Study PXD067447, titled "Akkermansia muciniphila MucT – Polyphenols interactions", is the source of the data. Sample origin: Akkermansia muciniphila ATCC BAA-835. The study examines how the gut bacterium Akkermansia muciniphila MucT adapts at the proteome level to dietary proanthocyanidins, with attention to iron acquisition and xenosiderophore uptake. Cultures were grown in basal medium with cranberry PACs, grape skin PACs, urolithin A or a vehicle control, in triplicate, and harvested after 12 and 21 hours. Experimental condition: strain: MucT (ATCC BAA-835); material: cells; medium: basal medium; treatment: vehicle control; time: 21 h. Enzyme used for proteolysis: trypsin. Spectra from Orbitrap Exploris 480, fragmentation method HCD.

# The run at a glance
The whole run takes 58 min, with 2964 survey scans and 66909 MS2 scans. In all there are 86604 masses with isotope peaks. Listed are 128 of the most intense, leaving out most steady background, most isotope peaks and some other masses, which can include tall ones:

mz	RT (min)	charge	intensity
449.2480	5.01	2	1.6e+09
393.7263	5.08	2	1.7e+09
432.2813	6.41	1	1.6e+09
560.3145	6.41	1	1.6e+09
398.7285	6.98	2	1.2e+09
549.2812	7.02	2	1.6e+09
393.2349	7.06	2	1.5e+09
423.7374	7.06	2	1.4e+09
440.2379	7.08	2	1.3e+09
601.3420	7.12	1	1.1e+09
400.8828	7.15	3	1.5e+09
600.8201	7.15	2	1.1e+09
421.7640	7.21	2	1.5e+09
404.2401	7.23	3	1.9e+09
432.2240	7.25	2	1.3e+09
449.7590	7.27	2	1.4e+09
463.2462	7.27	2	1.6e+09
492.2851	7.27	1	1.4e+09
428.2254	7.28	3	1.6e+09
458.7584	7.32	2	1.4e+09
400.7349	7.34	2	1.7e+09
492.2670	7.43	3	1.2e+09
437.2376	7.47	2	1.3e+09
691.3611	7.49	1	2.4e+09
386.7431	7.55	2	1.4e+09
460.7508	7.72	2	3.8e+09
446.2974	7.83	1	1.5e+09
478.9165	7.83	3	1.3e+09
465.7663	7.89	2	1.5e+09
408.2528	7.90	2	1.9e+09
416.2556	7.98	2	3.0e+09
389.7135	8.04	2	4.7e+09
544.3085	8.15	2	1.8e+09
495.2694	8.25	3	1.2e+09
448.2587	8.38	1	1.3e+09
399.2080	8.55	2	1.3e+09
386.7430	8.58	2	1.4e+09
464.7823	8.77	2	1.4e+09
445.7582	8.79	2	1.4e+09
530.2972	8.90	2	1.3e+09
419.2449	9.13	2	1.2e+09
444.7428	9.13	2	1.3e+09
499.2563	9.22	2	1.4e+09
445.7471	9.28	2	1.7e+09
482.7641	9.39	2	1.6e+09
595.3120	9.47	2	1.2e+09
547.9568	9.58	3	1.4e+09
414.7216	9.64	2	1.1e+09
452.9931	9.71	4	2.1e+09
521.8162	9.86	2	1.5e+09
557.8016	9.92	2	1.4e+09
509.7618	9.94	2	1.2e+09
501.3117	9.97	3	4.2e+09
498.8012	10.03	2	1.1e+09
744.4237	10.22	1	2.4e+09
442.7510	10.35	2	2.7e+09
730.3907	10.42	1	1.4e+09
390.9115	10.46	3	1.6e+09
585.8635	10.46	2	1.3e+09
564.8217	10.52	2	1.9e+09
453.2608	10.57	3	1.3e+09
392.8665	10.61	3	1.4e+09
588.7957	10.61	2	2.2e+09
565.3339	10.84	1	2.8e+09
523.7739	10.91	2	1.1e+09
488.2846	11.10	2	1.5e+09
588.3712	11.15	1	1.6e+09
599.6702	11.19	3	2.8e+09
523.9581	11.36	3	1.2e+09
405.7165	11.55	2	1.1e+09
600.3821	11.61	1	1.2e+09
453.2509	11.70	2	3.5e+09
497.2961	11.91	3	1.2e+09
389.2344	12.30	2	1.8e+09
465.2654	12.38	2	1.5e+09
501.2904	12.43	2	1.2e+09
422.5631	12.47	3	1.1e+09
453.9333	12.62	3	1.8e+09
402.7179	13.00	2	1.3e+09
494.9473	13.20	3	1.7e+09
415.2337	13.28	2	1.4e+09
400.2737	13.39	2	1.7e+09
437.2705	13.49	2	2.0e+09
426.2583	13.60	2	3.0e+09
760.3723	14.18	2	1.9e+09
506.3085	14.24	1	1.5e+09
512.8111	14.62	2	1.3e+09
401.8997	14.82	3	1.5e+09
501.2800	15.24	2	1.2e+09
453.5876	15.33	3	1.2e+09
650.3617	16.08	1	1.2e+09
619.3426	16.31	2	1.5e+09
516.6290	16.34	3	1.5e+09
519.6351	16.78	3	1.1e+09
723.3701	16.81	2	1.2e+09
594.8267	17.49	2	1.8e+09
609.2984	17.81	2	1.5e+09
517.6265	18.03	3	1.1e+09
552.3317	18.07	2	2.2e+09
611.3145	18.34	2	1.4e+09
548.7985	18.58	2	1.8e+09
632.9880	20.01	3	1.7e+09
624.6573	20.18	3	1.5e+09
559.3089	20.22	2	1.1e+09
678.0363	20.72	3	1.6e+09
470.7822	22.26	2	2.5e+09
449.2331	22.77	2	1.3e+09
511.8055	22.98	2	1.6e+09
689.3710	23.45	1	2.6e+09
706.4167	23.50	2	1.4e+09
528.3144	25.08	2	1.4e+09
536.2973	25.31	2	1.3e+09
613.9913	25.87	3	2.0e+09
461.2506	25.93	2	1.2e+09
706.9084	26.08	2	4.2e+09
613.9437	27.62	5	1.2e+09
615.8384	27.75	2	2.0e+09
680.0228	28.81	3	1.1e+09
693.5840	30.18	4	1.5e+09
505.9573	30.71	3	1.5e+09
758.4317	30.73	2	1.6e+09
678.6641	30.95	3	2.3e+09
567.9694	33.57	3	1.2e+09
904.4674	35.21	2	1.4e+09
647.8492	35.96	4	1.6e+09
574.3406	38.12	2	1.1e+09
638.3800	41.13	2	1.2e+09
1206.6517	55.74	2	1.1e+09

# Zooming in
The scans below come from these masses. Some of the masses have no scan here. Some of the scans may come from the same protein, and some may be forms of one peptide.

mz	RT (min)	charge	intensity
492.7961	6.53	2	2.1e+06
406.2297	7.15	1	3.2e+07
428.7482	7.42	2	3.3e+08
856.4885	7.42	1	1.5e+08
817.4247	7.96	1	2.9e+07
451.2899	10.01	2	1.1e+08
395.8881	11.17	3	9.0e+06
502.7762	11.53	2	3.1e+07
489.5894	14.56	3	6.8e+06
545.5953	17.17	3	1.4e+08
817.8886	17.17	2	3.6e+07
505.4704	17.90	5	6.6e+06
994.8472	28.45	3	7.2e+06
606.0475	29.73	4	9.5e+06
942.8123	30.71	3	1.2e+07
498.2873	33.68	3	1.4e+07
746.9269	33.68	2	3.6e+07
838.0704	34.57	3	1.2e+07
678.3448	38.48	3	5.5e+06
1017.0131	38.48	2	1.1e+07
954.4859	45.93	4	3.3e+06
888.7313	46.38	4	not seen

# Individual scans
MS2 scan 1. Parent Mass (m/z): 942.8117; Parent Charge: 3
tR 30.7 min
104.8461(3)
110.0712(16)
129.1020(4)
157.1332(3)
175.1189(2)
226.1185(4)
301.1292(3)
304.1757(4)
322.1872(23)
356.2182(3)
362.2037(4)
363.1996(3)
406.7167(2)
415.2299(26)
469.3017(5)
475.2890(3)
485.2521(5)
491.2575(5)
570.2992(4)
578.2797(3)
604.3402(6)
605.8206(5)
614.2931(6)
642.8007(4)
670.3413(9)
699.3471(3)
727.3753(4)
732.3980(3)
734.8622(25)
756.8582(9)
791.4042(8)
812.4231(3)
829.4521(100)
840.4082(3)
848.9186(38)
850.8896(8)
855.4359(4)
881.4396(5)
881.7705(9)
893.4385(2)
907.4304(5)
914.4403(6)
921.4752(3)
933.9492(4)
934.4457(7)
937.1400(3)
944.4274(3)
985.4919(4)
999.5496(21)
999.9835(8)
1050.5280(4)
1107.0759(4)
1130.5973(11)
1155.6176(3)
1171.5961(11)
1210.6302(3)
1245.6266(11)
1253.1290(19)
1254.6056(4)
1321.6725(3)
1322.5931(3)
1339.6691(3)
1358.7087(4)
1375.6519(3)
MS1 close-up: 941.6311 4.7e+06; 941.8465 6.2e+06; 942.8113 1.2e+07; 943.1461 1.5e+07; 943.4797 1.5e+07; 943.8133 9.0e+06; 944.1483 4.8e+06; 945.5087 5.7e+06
Best hit: ALHYEIQRQAEELDMGIPQIQSTR (confident, 99%)
Fragment ions:
  110.0712 imm H
  157.1332 a2+
  175.1189 y1+
  226.1185 PQ internal
  301.1292 HY internal
  304.1757 b3-H2O+
  322.1872 b3+
  363.1996 y3+
  406.7167 y7-NH3++
  415.2299 y7++
  485.2521 b4+
  491.2575 y4+
  570.2992 b9++
  604.3402 y5+
  605.8206 b10++
  614.2931 b5+
  670.3413 b11++
  727.3753 b6+
  732.3980 y6+
  734.8622 b12++
  791.4042 b13++
  812.4231 y7-NH3+
  829.4521 y7+
  840.4082 b14-NH3++
  848.9186 b14++
  855.4359 b7+
  881.4396 y22+++
  881.7705 y22+++ isotope
  914.4403 b15++
  933.9492 b16-H2O++
  934.4457 b16-H2O++ isotope
  937.1400 precursor-NH3+++
  999.5496 y9+
  1050.5280 y18++
  1107.0759 y19++
  1130.5973 y10+
  1171.5961 y20++
  1210.6302 b10+
  1245.6266 y11+
  1253.1290 y21++
  1339.6691 b11+
  1358.7087 y12+

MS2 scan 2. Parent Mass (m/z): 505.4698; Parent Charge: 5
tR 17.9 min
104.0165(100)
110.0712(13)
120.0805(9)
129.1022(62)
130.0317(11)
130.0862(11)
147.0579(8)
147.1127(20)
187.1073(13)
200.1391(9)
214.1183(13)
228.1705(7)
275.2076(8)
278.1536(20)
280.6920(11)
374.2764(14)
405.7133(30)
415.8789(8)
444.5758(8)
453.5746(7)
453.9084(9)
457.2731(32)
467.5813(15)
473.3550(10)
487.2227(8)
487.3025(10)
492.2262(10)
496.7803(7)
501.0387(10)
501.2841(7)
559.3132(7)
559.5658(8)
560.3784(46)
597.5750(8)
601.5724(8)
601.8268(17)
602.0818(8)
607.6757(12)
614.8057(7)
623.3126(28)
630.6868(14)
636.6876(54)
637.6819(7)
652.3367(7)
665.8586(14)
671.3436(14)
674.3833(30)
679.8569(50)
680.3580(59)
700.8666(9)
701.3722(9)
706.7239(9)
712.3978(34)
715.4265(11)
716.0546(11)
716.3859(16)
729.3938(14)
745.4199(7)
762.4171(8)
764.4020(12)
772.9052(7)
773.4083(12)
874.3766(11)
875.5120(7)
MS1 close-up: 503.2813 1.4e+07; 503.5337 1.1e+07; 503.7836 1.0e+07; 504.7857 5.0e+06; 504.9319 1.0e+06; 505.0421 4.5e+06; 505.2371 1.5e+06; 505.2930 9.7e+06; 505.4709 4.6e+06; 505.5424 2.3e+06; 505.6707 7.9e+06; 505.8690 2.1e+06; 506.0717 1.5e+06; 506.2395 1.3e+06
Best hit: C[Propionamide]DVNISLRPHGQKELGAKVEMK (unlikely, 30%)
Fragment ions:
  110.0712 imm H
  129.1022 y1-H2O+
  130.0862 y1-NH3+
  147.0579 a1+
  147.1127 y1+
  278.1536 y2+
  607.6757 y16+++
  623.3126 b11-H2O++
  636.6876 y17+++
  674.3833 y18+++
  712.3978 y19+++
  745.4199 y20+++
  762.4171 y7+

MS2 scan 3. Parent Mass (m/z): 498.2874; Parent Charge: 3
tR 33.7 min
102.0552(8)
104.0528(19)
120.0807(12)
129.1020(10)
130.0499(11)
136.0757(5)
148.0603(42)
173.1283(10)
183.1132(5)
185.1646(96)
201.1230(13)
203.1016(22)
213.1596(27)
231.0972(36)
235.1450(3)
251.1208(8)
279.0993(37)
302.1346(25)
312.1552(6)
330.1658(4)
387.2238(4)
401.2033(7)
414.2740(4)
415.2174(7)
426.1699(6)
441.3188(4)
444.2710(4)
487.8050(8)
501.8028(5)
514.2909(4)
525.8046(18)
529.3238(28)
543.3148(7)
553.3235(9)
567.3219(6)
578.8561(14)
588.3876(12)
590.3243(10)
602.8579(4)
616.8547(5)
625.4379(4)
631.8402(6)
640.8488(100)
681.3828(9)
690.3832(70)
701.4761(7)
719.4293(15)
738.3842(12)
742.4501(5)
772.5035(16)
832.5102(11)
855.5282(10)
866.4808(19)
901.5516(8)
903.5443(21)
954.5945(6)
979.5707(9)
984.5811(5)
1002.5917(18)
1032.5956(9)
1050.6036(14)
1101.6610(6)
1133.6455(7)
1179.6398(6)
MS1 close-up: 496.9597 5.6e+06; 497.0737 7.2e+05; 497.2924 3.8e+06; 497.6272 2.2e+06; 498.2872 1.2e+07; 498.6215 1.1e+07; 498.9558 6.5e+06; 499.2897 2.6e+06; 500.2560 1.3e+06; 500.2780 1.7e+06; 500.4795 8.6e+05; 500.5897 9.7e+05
Best hit: IVTEALKKALFME (confident, 99%)
Fragment ions:
  102.0552 imm E
  104.0528 imm M
  120.0807 imm F
  130.0499 y1-H2O+
  148.0603 y1+
  173.1283 VT-CO internal
  183.1132 VT-H2O internal
  185.1646 a2+
  201.1230 VT internal
  203.1016 TE-CO internal
  213.1596 b2+
  231.0972 TE internal
  279.0993 y2+
  302.1346 TEA internal
  312.1552 VTE-H2O internal
  330.1658 VTE internal
  401.2033 VTEA internal
  415.2174 TEAL internal
  426.1699 y3+
  441.3188 ALKK internal
  514.2909 b5+
  525.8046 y9++
  590.3243 y10++
  631.8402 y11-H2O++
  640.8488 y11++
  681.3828 y12-H2O++
  690.3832 y12++
  738.3842 y6+
  866.4808 y7+
  954.5945 b9+
  979.5707 y8+
  1032.5956 y9-H2O+
  1050.6036 y9+
  1179.6398 y10+

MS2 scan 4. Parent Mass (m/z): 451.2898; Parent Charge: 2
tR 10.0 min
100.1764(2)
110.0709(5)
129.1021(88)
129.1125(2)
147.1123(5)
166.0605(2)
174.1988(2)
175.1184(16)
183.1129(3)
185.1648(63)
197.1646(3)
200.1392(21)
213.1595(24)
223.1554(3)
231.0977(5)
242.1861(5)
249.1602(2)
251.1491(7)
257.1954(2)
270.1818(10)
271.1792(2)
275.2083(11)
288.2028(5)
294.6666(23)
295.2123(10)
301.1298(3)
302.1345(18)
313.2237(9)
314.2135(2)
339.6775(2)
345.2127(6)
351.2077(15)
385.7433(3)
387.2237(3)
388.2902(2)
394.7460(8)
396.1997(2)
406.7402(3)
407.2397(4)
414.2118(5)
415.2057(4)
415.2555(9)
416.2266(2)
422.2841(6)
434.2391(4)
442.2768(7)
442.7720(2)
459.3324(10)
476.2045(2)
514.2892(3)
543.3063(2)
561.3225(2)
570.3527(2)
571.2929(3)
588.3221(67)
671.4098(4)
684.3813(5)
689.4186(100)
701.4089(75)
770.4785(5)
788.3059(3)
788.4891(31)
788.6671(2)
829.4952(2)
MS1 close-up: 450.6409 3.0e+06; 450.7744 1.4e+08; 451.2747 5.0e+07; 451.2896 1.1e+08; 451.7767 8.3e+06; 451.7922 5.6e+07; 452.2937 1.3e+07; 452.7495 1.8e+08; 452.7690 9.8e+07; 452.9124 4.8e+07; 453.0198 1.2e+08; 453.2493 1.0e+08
Relative to scan 3, the neutral mass is about 591.28 Da lighter. Recurring here: that scan's b2+ and b5+. Moved by the same mass, divided by the ion's charge: scan 3's y6+ to 147.1123 (y1+ here), y7+ to 275.2083 (y2+ here), y8+ to 388.2902 (y3+ here), y9+ to 459.3324 (y4+ here), y11++ to 345.2127 (y6++ here).
Best hit: IVTEALKK (confident, 99%)
Fragment ions:
  129.1021 y1-H2O+
  147.1123 y1+
  185.1648 a2+
  213.1595 b2+
  257.1954 y2-H2O+
  275.2083 y2+
  302.1345 TEA internal
  313.2237 ALK internal
  314.2135 b3+
  345.2127 y6++
  385.7433 y7-H2O++
  388.2902 y3+
  394.7460 y7++
  442.2768 precursor-H2O++
  442.7720 precursor-NH3++
  459.3324 y4+
  514.2892 b5+
  570.3527 y5-H2O+
  671.4098 y6-H2O+
  689.4186 y6+
  770.4785 y7-H2O+
  788.4891 y7+

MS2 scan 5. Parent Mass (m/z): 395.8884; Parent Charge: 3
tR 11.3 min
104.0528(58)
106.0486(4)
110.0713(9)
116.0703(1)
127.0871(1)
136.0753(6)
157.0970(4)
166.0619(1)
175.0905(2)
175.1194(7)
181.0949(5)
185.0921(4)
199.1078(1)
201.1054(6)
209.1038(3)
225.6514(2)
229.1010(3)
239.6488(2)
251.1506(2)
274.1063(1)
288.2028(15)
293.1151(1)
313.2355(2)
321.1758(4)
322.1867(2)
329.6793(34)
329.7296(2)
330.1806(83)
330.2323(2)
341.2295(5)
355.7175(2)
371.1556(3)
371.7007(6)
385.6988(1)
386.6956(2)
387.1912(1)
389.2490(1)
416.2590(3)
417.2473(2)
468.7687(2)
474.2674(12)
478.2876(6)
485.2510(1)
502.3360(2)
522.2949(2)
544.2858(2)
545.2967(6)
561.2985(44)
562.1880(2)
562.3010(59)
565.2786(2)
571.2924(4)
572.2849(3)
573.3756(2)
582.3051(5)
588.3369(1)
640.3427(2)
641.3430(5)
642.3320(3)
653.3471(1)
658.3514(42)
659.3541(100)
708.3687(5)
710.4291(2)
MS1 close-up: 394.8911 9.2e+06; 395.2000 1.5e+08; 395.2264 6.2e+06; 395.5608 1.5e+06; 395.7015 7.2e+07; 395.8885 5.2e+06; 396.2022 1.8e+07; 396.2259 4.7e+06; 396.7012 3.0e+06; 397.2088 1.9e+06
Best hit: RALHYEIQR (probable, 90%)
Fragment ions:
  110.0713 imm H
  136.0753 imm Y
  175.1194 y1+
  239.6488 b4++
  313.2355 a3+
  321.1758 b5++
  341.2295 b3+
  385.6988 b6++
  416.2590 y3+
  478.2876 b4+
  545.2967 y4+
  641.3430 b5+
  708.3687 y5+
Further peaks fit a co-eluting peptide: MPSGEIR (2+), giving b2+ 229.1010, y2+ 288.2028, y3+ 417.2473, y4+ 474.2674, y5+ 561.2985, y6+ 658.3514

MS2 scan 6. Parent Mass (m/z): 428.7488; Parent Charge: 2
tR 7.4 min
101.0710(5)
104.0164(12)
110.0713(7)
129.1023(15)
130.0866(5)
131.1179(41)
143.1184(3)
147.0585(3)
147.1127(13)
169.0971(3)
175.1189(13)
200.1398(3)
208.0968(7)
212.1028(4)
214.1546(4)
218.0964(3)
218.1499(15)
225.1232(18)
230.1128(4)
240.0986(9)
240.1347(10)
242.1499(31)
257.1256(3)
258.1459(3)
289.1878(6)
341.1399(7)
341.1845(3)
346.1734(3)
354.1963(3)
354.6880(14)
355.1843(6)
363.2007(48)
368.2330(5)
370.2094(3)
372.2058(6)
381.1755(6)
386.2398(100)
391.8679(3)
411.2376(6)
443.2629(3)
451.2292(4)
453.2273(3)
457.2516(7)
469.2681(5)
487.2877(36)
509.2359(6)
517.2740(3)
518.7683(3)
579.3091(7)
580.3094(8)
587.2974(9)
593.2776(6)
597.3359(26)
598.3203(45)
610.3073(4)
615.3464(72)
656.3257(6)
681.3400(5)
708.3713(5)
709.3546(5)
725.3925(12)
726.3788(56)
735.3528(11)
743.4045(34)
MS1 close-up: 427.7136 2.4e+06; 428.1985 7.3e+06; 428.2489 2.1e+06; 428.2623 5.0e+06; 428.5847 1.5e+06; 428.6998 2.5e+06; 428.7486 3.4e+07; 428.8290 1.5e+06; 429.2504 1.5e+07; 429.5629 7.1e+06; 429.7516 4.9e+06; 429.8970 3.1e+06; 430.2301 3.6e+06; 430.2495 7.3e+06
Best hit: IQQTPAAK (confident, 99%)
Fragment ions:
  101.0710 imm Q
  129.1023 y1-H2O+
  130.0866 y1-NH3+
  147.1127 y1+
  169.0971 PA internal
  200.1398 y2-H2O+
  212.1028 QT-H2O internal
  214.1546 a2+
  218.1499 y2+
  225.1232 b2-NH3+
  230.1128 QT internal
  240.1347 PAA internal
  242.1499 b2+
  257.1256 QQ internal
  289.1878 y3+
  341.1845 TPAA internal
  363.2007 y7-H2O++
  370.2094 b3+
  372.2058 y7++
  386.2398 y4+
  487.2877 y5+
  597.3359 y6-H2O+
  598.3203 y6-NH3+
  615.3464 y6+
  725.3925 y7-H2O+
  726.3788 y7-NH3+
  743.4045 y7+

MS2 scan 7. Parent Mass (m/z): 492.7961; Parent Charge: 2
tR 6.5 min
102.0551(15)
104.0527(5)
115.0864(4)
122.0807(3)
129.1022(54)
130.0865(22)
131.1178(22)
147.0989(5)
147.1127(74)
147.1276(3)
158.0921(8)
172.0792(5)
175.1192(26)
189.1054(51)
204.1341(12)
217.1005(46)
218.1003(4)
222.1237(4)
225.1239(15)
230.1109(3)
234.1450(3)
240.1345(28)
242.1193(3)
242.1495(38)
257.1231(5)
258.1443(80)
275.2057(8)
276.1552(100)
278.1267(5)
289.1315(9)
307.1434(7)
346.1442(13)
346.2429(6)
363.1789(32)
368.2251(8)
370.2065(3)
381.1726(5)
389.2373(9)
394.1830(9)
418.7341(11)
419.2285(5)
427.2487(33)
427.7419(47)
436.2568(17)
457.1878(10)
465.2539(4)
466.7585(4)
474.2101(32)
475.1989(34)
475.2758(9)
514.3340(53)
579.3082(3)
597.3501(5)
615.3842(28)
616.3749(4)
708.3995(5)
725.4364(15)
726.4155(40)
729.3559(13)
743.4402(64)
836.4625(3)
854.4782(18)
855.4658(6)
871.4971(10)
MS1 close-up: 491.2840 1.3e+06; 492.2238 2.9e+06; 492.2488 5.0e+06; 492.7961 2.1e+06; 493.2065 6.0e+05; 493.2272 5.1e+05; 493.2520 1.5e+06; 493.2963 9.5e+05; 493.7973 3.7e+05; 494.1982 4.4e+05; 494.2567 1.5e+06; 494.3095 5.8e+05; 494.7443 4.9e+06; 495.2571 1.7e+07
Relative to scan 6, this peptide measures about 128.09 Da heavier. The peaks in common include that scan's b2+, b3+ and y1+. Moved by the same mass: that scan's y2+ to 346.2429 (y3+ here), y4+ to 514.3340 (y5+ here), y5+ to 615.3842 (y6+ here), y6+ to 743.4402 (y7+ here), y7+ to 871.4971 (y8+ here).
Best hit: IQQTPAAKK (confident, 99%)
Fragment ions:
  129.1022 y1-H2O+
  130.0865 y1-NH3+
  147.1127 y1+
  225.1239 b2-NH3+
  240.1345 PAA internal
  242.1495 b2+
  275.2057 y2+
  346.2429 y3+
  370.2065 b3+
  427.2487 y8-H2O++
  427.7419 y8-NH3++
  436.2568 y8++
  514.3340 y5+
  615.3842 y6+
  725.4364 y7-H2O+
  726.4155 y7-NH3+
  743.4402 y7+
  854.4782 y8-NH3+
  871.4971 y8+

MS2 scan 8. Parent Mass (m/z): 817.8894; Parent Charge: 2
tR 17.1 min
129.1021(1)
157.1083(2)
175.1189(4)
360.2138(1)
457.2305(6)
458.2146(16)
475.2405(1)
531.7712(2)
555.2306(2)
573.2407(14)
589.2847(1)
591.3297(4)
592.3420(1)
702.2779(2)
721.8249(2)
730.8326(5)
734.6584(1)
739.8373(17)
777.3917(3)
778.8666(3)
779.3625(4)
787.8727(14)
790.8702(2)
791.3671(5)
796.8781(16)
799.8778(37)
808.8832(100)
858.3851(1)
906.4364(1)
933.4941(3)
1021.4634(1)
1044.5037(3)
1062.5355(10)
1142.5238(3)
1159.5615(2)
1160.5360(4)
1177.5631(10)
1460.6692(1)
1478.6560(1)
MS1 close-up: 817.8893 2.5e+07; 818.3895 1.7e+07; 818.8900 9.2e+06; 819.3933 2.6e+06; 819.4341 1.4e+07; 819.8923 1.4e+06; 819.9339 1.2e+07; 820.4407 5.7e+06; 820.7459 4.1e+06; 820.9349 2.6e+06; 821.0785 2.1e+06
Best hit: RWDDERGESVVMR (confident, 99%)
Fragment ions:
  157.1083 y1-H2O+
  175.1189 y1+
  458.2146 b3+
  531.7712 y9++
  555.2306 b4-H2O+
  573.2407 b4+
  589.2847 y10++
  591.3297 y5+
  702.2779 b5+
  721.8249 b12-H2O++
  730.8326 b12++
  739.8373 y12++
  777.3917 y7+
  808.8832 precursor-H2O++
  858.3851 b6+
  933.4941 y8+
  1062.5355 y9+
  1159.5615 y10-H2O+
  1160.5360 y10-NH3+
  1177.5631 y10+
  1460.6692 b12+
  1478.6560 y12+

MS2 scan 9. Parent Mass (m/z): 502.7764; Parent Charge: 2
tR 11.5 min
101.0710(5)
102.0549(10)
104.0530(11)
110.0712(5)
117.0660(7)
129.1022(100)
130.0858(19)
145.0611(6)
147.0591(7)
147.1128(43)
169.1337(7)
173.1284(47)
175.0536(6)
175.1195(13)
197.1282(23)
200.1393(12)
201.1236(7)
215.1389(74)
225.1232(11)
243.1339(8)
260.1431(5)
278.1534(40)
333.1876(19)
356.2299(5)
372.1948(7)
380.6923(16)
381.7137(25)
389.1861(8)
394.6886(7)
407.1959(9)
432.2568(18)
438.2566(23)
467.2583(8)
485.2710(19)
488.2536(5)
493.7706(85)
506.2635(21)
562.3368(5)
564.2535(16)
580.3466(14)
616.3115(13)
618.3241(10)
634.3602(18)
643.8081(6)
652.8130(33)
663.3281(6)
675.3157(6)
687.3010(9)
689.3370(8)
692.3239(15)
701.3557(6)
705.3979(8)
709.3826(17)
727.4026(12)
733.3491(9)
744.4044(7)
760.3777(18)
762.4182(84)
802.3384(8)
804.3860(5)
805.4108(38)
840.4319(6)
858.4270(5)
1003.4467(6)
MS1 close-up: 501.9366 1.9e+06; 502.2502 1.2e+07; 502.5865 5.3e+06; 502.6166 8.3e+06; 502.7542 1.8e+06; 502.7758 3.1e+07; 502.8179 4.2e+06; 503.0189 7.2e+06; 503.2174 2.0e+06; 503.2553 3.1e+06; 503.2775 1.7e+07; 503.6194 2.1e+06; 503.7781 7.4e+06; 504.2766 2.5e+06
Best hit: ELGAKVEMK (confident, 99%)
Fragment ions:
  102.0549 a1+
  104.0530 imm M
  129.1022 y1-H2O+
  130.0858 y1-NH3+
  147.1128 y1+
  200.1393 AK internal
  215.1389 a2+
  225.1232 b2-H2O+
  243.1339 b2+
  260.1431 y2-H2O+
  278.1534 y2+
  356.2299 GAKV internal
  381.7137 y7++
  389.1861 y3-H2O+
  407.1959 y3+
  438.2566 y8++
  488.2536 y4-H2O+
  493.7706 precursor-H2O++
  506.2635 y4+
  580.3466 b6-H2O+
  634.3602 y5+
  705.3979 y6+
  709.3826 b7-H2O+
  727.4026 b7+
  744.4044 y7-H2O+
  762.4182 y7+
  840.4319 b8-H2O+

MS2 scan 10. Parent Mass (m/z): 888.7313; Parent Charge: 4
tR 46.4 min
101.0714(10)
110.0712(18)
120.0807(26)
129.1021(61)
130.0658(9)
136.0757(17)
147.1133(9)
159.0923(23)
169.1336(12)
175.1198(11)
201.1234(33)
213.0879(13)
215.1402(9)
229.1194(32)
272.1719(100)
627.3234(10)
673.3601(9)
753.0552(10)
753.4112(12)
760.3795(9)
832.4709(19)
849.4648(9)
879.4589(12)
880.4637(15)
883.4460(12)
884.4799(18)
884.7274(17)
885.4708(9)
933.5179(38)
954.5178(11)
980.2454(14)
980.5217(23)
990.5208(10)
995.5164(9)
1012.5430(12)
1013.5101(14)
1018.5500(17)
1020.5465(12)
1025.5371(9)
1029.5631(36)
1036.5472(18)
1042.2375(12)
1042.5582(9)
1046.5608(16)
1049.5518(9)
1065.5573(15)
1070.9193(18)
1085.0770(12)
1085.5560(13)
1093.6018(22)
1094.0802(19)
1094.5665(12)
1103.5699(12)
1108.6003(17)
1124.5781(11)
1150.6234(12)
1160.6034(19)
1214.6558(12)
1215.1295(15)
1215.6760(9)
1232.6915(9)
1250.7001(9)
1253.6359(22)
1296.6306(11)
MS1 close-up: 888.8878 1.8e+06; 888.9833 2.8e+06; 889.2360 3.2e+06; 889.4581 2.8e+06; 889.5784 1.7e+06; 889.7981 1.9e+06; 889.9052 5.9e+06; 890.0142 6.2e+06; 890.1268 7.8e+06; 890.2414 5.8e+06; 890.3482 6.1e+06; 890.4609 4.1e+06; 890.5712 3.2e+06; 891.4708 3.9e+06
Best hit: EVISANPDKVAEIQGGNEKLLNWLTGQVMKAAK (probable, 90%)
Fragment ions:
  101.0714 imm Q
  129.1021 y1-H2O+
  147.1133 y1+
  159.0923 imm W
  201.1234 a2+
  229.1194 b2+
  627.3234 b12++
  832.4709 y8+
  884.4799 precursor-NH3++++
  884.7274 precursor-NH3++++ isotope
  933.5179 y9+
  990.5208 b19++
  1020.5465 y19-H2O++
  1029.5631 y19++
  1036.5472 b10-NH3+
  1070.9193 y30+++
  1085.0770 y20-NH3++
  1093.6018 y20++
  1094.5665 b21-H2O++
  1108.6003 y31+++
  1124.5781 b11+
  1160.6034 b22++
  1214.6558 y22++
  1215.6760 y11-NH3+
  1232.6915 y11+
  1253.6359 b12+

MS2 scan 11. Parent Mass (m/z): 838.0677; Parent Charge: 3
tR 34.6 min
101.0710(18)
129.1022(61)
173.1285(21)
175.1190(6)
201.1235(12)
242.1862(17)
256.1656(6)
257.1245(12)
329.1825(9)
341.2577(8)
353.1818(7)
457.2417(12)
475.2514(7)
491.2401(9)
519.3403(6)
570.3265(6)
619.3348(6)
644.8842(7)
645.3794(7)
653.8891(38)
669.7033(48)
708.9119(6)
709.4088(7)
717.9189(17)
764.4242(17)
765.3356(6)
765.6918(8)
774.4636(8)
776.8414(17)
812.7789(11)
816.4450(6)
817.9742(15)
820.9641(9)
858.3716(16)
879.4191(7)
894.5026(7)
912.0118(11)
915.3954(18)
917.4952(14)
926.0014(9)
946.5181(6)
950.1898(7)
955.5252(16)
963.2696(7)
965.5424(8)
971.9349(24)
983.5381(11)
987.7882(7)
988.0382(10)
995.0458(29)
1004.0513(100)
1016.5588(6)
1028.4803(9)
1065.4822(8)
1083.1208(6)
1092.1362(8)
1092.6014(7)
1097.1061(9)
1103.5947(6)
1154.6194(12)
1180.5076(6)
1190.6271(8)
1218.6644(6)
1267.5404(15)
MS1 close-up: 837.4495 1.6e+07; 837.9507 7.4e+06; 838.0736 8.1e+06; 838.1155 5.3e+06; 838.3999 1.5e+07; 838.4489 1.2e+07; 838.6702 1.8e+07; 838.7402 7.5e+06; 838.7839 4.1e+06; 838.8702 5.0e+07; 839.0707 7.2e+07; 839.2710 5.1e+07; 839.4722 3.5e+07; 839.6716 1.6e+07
Best hit: SLQQILNYGDISDADMEKGQMR (confident, 99%)
Fragment ions:
  101.0710 imm Q
  173.1285 a2+
  175.1190 y1+
  201.1235 b2+
  329.1825 b3+
  457.2417 b4+
  491.2401 y4+
  570.3265 b5+
  619.3348 y5+
  776.8414 y14++
  858.3716 y15++
  879.4191 y7+
  915.3954 y16++
  971.9349 y17++
  1028.4803 y18++
  1065.4822 y9+
  1180.5076 y10+
  1267.5404 y11+

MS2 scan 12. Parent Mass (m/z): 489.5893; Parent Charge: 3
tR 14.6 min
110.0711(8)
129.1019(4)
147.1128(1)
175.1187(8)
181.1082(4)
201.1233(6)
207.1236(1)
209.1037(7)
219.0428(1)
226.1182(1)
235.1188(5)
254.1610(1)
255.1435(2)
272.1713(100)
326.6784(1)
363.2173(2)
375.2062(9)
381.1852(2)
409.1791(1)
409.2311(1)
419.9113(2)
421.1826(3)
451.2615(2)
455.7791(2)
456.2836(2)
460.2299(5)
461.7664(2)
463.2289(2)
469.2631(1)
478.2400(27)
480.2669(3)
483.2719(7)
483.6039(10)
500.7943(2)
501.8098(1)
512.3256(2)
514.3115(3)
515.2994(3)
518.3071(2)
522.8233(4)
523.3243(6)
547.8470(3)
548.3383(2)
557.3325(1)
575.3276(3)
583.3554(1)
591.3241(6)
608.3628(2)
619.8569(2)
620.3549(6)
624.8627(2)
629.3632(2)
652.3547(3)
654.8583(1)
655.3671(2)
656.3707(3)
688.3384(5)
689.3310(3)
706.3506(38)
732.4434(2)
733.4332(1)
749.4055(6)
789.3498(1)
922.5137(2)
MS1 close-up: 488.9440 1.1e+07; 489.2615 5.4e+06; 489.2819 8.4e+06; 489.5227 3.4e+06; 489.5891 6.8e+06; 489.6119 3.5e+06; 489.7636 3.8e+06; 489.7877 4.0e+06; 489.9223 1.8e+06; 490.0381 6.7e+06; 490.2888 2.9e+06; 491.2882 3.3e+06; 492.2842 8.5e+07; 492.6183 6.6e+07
Best hit: CDVNISLRPHGQK (probable, 90%)
Fragment ions:
  110.0711 imm H
  129.1019 y1-H2O+
  147.1128 y1+
  219.0428 b2+
  461.7664 y8++
  518.3071 y9++
  575.3276 y10++
  624.8627 y11++
  922.5137 y8+

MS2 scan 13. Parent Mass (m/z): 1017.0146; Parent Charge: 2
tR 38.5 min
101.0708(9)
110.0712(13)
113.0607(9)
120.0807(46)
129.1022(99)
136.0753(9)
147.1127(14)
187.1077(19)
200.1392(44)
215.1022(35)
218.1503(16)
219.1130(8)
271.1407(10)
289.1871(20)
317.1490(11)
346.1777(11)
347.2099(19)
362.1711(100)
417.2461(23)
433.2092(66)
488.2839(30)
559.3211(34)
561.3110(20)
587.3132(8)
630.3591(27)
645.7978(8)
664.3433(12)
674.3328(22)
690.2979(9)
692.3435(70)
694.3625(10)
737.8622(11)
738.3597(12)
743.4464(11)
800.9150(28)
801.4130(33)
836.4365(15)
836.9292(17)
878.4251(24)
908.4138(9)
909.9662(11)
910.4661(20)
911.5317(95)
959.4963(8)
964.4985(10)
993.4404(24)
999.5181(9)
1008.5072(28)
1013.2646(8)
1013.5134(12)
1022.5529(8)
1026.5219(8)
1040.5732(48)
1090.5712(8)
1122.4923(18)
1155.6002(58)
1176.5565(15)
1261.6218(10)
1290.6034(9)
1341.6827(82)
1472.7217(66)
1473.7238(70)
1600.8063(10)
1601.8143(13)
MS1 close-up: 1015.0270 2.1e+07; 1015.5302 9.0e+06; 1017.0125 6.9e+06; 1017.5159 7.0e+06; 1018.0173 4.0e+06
Best hit: DVFAKMWDEPALAAAQAAK (confident, 99%)
Fragment ions:
  101.0708 imm Q
  120.0807 imm F
  129.1022 y1-H2O+
  147.1127 y1+
  187.1077 a2+
  200.1392 y2-H2O+
  215.1022 b2+
  218.1503 y2+
  219.1130 FA internal
  271.1407 AAQ internal
  289.1871 y3+
  347.2099 FAK internal
  362.1711 b3+
  417.2461 y4+
  433.2092 b4+
  488.2839 y5+
  559.3211 y6+
  561.3110 b5+
  630.3591 y7+
  645.7978 b11++
  674.3328 b6-H2O+
  692.3435 b6+
  737.8622 b13++
  738.3597 b13++ isotope
  743.4464 y8+
  800.9150 y15++
  801.4130 y15++ isotope
  836.4365 y16++
  878.4251 b7+
  909.9662 y17++
  910.4661 y17++ isotope
  911.5317 y10+
  959.4963 y18++
  993.4404 b8+
  1008.5072 precursor-NH3++
  1022.5529 y11-H2O+
  1040.5732 y11+
  1122.4923 b9+
  1155.6002 y12+
  1341.6827 y13+
  1472.7217 y14+
  1473.7238 y14+ isotope
  1600.8063 y15+
  1601.8143 y15+ isotope

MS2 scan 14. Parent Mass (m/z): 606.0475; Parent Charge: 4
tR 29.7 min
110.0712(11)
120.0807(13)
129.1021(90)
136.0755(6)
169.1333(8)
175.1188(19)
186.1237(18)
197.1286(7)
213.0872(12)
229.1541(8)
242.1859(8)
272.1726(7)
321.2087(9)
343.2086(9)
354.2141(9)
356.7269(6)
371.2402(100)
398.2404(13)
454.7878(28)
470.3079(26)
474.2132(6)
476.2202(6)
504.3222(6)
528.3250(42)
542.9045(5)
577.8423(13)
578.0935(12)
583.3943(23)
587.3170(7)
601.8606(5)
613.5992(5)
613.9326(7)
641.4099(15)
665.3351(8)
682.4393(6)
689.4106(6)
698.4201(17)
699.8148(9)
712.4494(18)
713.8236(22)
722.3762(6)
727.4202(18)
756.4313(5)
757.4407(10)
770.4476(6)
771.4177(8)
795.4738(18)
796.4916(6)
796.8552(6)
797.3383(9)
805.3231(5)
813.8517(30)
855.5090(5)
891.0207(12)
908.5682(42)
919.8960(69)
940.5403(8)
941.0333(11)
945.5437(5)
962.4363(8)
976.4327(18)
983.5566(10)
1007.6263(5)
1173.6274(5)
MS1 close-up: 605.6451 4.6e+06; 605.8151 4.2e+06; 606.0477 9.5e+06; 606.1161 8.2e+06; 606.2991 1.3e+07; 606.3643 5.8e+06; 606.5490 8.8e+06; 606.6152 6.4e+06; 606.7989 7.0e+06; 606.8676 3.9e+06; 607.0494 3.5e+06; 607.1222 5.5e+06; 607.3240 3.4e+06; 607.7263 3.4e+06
Best hit: TKEDAHDYRYFPCPDLVPVR (probable, 90%)
Fragment ions:
  110.0712 imm H
  120.0807 imm F
  136.0755 imm Y
  169.1333 VP-CO internal
  175.1188 y1+
  186.1237 y3++
  197.1286 VP internal
  213.0872 PD internal
  354.2141 y3-NH3+
  371.2402 y3+
  398.2404 y7++
  470.3079 y4+
  476.2202 b11+++
  542.9045 b13+++
  583.3943 y5+
  613.5992 b15+++
  613.9326 b15+++ isotope
  698.4201 y6+
  713.8236 b11++
  722.3762 y12-H2O++
  795.4738 y7+
  797.3383 b7+
  813.8517 b13++
  919.8960 b15++
  976.4327 b16++

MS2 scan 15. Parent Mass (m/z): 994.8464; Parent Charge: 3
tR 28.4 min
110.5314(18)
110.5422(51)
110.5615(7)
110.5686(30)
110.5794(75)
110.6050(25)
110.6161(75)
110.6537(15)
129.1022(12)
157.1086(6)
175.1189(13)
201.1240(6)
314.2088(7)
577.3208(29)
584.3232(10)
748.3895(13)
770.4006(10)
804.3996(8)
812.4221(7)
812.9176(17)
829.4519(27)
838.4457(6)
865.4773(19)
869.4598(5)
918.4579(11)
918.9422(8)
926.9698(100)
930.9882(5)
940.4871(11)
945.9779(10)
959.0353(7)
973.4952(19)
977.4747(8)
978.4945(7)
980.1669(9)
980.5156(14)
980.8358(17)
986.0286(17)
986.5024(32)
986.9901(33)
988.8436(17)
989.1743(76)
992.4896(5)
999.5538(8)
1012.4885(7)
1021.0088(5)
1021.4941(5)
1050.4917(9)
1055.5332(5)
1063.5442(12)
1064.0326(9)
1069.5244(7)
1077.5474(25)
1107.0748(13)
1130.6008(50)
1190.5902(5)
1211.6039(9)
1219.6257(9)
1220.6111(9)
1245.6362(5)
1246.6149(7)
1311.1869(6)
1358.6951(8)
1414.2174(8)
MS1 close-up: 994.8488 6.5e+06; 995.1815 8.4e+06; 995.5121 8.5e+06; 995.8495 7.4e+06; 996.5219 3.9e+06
Against scan 1, this peptide measures about 156.10 Da heavier. The peaks in common include that scan's y1+, y7+, y9+, y10+, y11+, y12+ and y19++. Shifted by that mass, divided by the ion's charge: scan 1's b5+ to 770.4006 (b6+ here), b11++ to 748.3895 (b12++ here), b12++ to 812.9176 (b13++ here), b13++ to 869.4598 (b14++ here), b14++ to 926.9698 (b15++ here).
Best hit: RALHYEIQRQAEELDMGIPQIQSTR (confident, 99%)
Fragment ions:
  157.1086 y1-H2O+
  175.1189 y1+
  584.3232 b9++
  748.3895 b12++
  770.4006 b6+
  804.3996 b13-NH3++
  812.4221 y7-NH3+
  812.9176 b13++
  829.4519 y7+
  865.4773 b7-H2O+
  869.4598 b14++
  918.4579 b15-NH3++
  926.9698 b15++
  977.4747 y17-H2O++
  986.5024 y17++
  988.8436 precursor-H2O+++
  989.1743 precursor-NH3+++
  992.4896 b16++
  999.5538 y9+
  1012.4885 b17-NH3++
  1021.0088 b17++
  1077.5474 b18++
  1107.0748 y19++
  1130.6008 y10+
  1245.6362 y11+
  1246.6149 b21++
  1358.6951 y12+

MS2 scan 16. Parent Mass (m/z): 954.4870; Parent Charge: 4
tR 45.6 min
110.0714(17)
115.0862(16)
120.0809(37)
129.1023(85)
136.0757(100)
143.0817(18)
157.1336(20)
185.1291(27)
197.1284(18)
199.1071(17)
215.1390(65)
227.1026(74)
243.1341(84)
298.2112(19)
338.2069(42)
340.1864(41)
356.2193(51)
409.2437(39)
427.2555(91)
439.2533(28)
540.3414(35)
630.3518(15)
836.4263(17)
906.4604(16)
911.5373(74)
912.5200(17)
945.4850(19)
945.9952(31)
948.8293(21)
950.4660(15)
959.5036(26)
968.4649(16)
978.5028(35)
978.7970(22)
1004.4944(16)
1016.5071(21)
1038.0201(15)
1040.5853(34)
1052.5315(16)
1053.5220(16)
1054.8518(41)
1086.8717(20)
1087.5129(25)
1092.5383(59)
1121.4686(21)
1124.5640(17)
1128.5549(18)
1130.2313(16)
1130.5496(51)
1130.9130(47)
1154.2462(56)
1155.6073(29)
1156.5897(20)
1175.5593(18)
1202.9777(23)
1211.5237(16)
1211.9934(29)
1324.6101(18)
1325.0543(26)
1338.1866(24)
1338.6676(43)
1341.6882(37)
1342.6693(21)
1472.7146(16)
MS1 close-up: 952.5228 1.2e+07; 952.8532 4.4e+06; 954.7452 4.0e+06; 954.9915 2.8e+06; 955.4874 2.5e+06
Compared with scan 13, this peptide measures about 1781.90 Da heavier. Recurring here: that scan's y7+, y10+, y11+, y12+, y14+, y16++ and y18++.
Best hit: ELIAIIDDGTVSNNQAKDVFAKMWDEPALAAAQAAK (probable, 90%)
Fragment ions:
  115.0862 AA-CO internal
  120.0809 imm F
  129.1023 y1-H2O+
  143.0817 AA internal
  157.1336 IA-CO internal
  185.1291 IA internal
  199.1071 EP-CO internal
  215.1390 a2+
  227.1026 EP internal
  243.1341 b2+
  298.2112 LIA internal
  338.2069 b3-H2O+
  356.2193 b3+
  409.2437 b4-H2O+
  427.2555 b4+
  540.3414 b5+
  630.3518 y7+
  836.4263 y16++
  911.5373 y10+
  959.5036 y18++
  1016.5071 y29+++
  1040.5853 y11+
  1054.8518 y30+++
  1092.5383 y31+++
  1130.2313 y32+++
  1155.6073 y12+
  1338.1866 y25++
  1341.6882 b13+
  1472.7146 y14+

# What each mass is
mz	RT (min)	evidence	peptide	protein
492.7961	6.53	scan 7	IQQTPAAKK	Type II secretion system protein (B2ULL7)
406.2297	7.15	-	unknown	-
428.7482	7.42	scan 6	IQQTPAAK	Type II secretion system protein (B2ULL7)
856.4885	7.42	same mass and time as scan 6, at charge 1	IQQTPAAK	Type II secretion system protein (B2ULL7)
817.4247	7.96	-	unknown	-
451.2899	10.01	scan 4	IVTEALKK	gatB
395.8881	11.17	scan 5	RALHYEIQR	gatB
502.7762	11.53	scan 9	ELGAKVEMK	gatB
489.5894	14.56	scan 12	CDVNISLRPHGQK	gatB
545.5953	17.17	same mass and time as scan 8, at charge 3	RWDDERGESVVMR	gatB
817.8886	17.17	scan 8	RWDDERGESVVMR	gatB
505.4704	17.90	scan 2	C[Propionamide]DVNISLRPHGQKELGAKVEMK (only a guess)	gatB, if the peptide is right
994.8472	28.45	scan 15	RALHYEIQRQAEELDMGIPQIQSTR	gatB
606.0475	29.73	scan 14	TKEDAHDYRYFPCPDLVPVR	gatB
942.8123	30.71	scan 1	ALHYEIQRQAEELDMGIPQIQSTR	gatB
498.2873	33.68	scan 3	IVTEALKKALFME	gatB
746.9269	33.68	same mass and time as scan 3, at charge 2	IVTEALKKALFME	gatB
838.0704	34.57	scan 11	SLQQILNYGDISDADMEKGQMR	gatB
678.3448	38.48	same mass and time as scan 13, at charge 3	DVFAKMWDEPALAAAQAAK	gatB
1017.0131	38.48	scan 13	DVFAKMWDEPALAAAQAAK	gatB
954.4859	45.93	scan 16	ELIAIIDDGTVSNNQAKDVFAKMWDEPALAAAQAAK	gatB
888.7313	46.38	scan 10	EVISANPDKVAEIQGGNEKLLNWLTGQVMKAAK	gatB

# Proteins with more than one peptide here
- Scans 1, 3, 4, 5, 8, 9, 10, 11, 12, 13, 14, 15 and 16: 13 peptides of Aspartyl/glutamyl-tRNA(Asn/Gln) amidotransferase subunit B (gatB, B2UMA7). These scans cover residues 183-226, 236-293, 384-419, 437-469 and 476-488 of its 488 residues. Scan 2 may belong here too.
- Scans 6 and 7: 2 peptides of Type II secretion system protein (Amuc_1584, B2ULL7). These scans cover residues 50-58 of its 422 residues.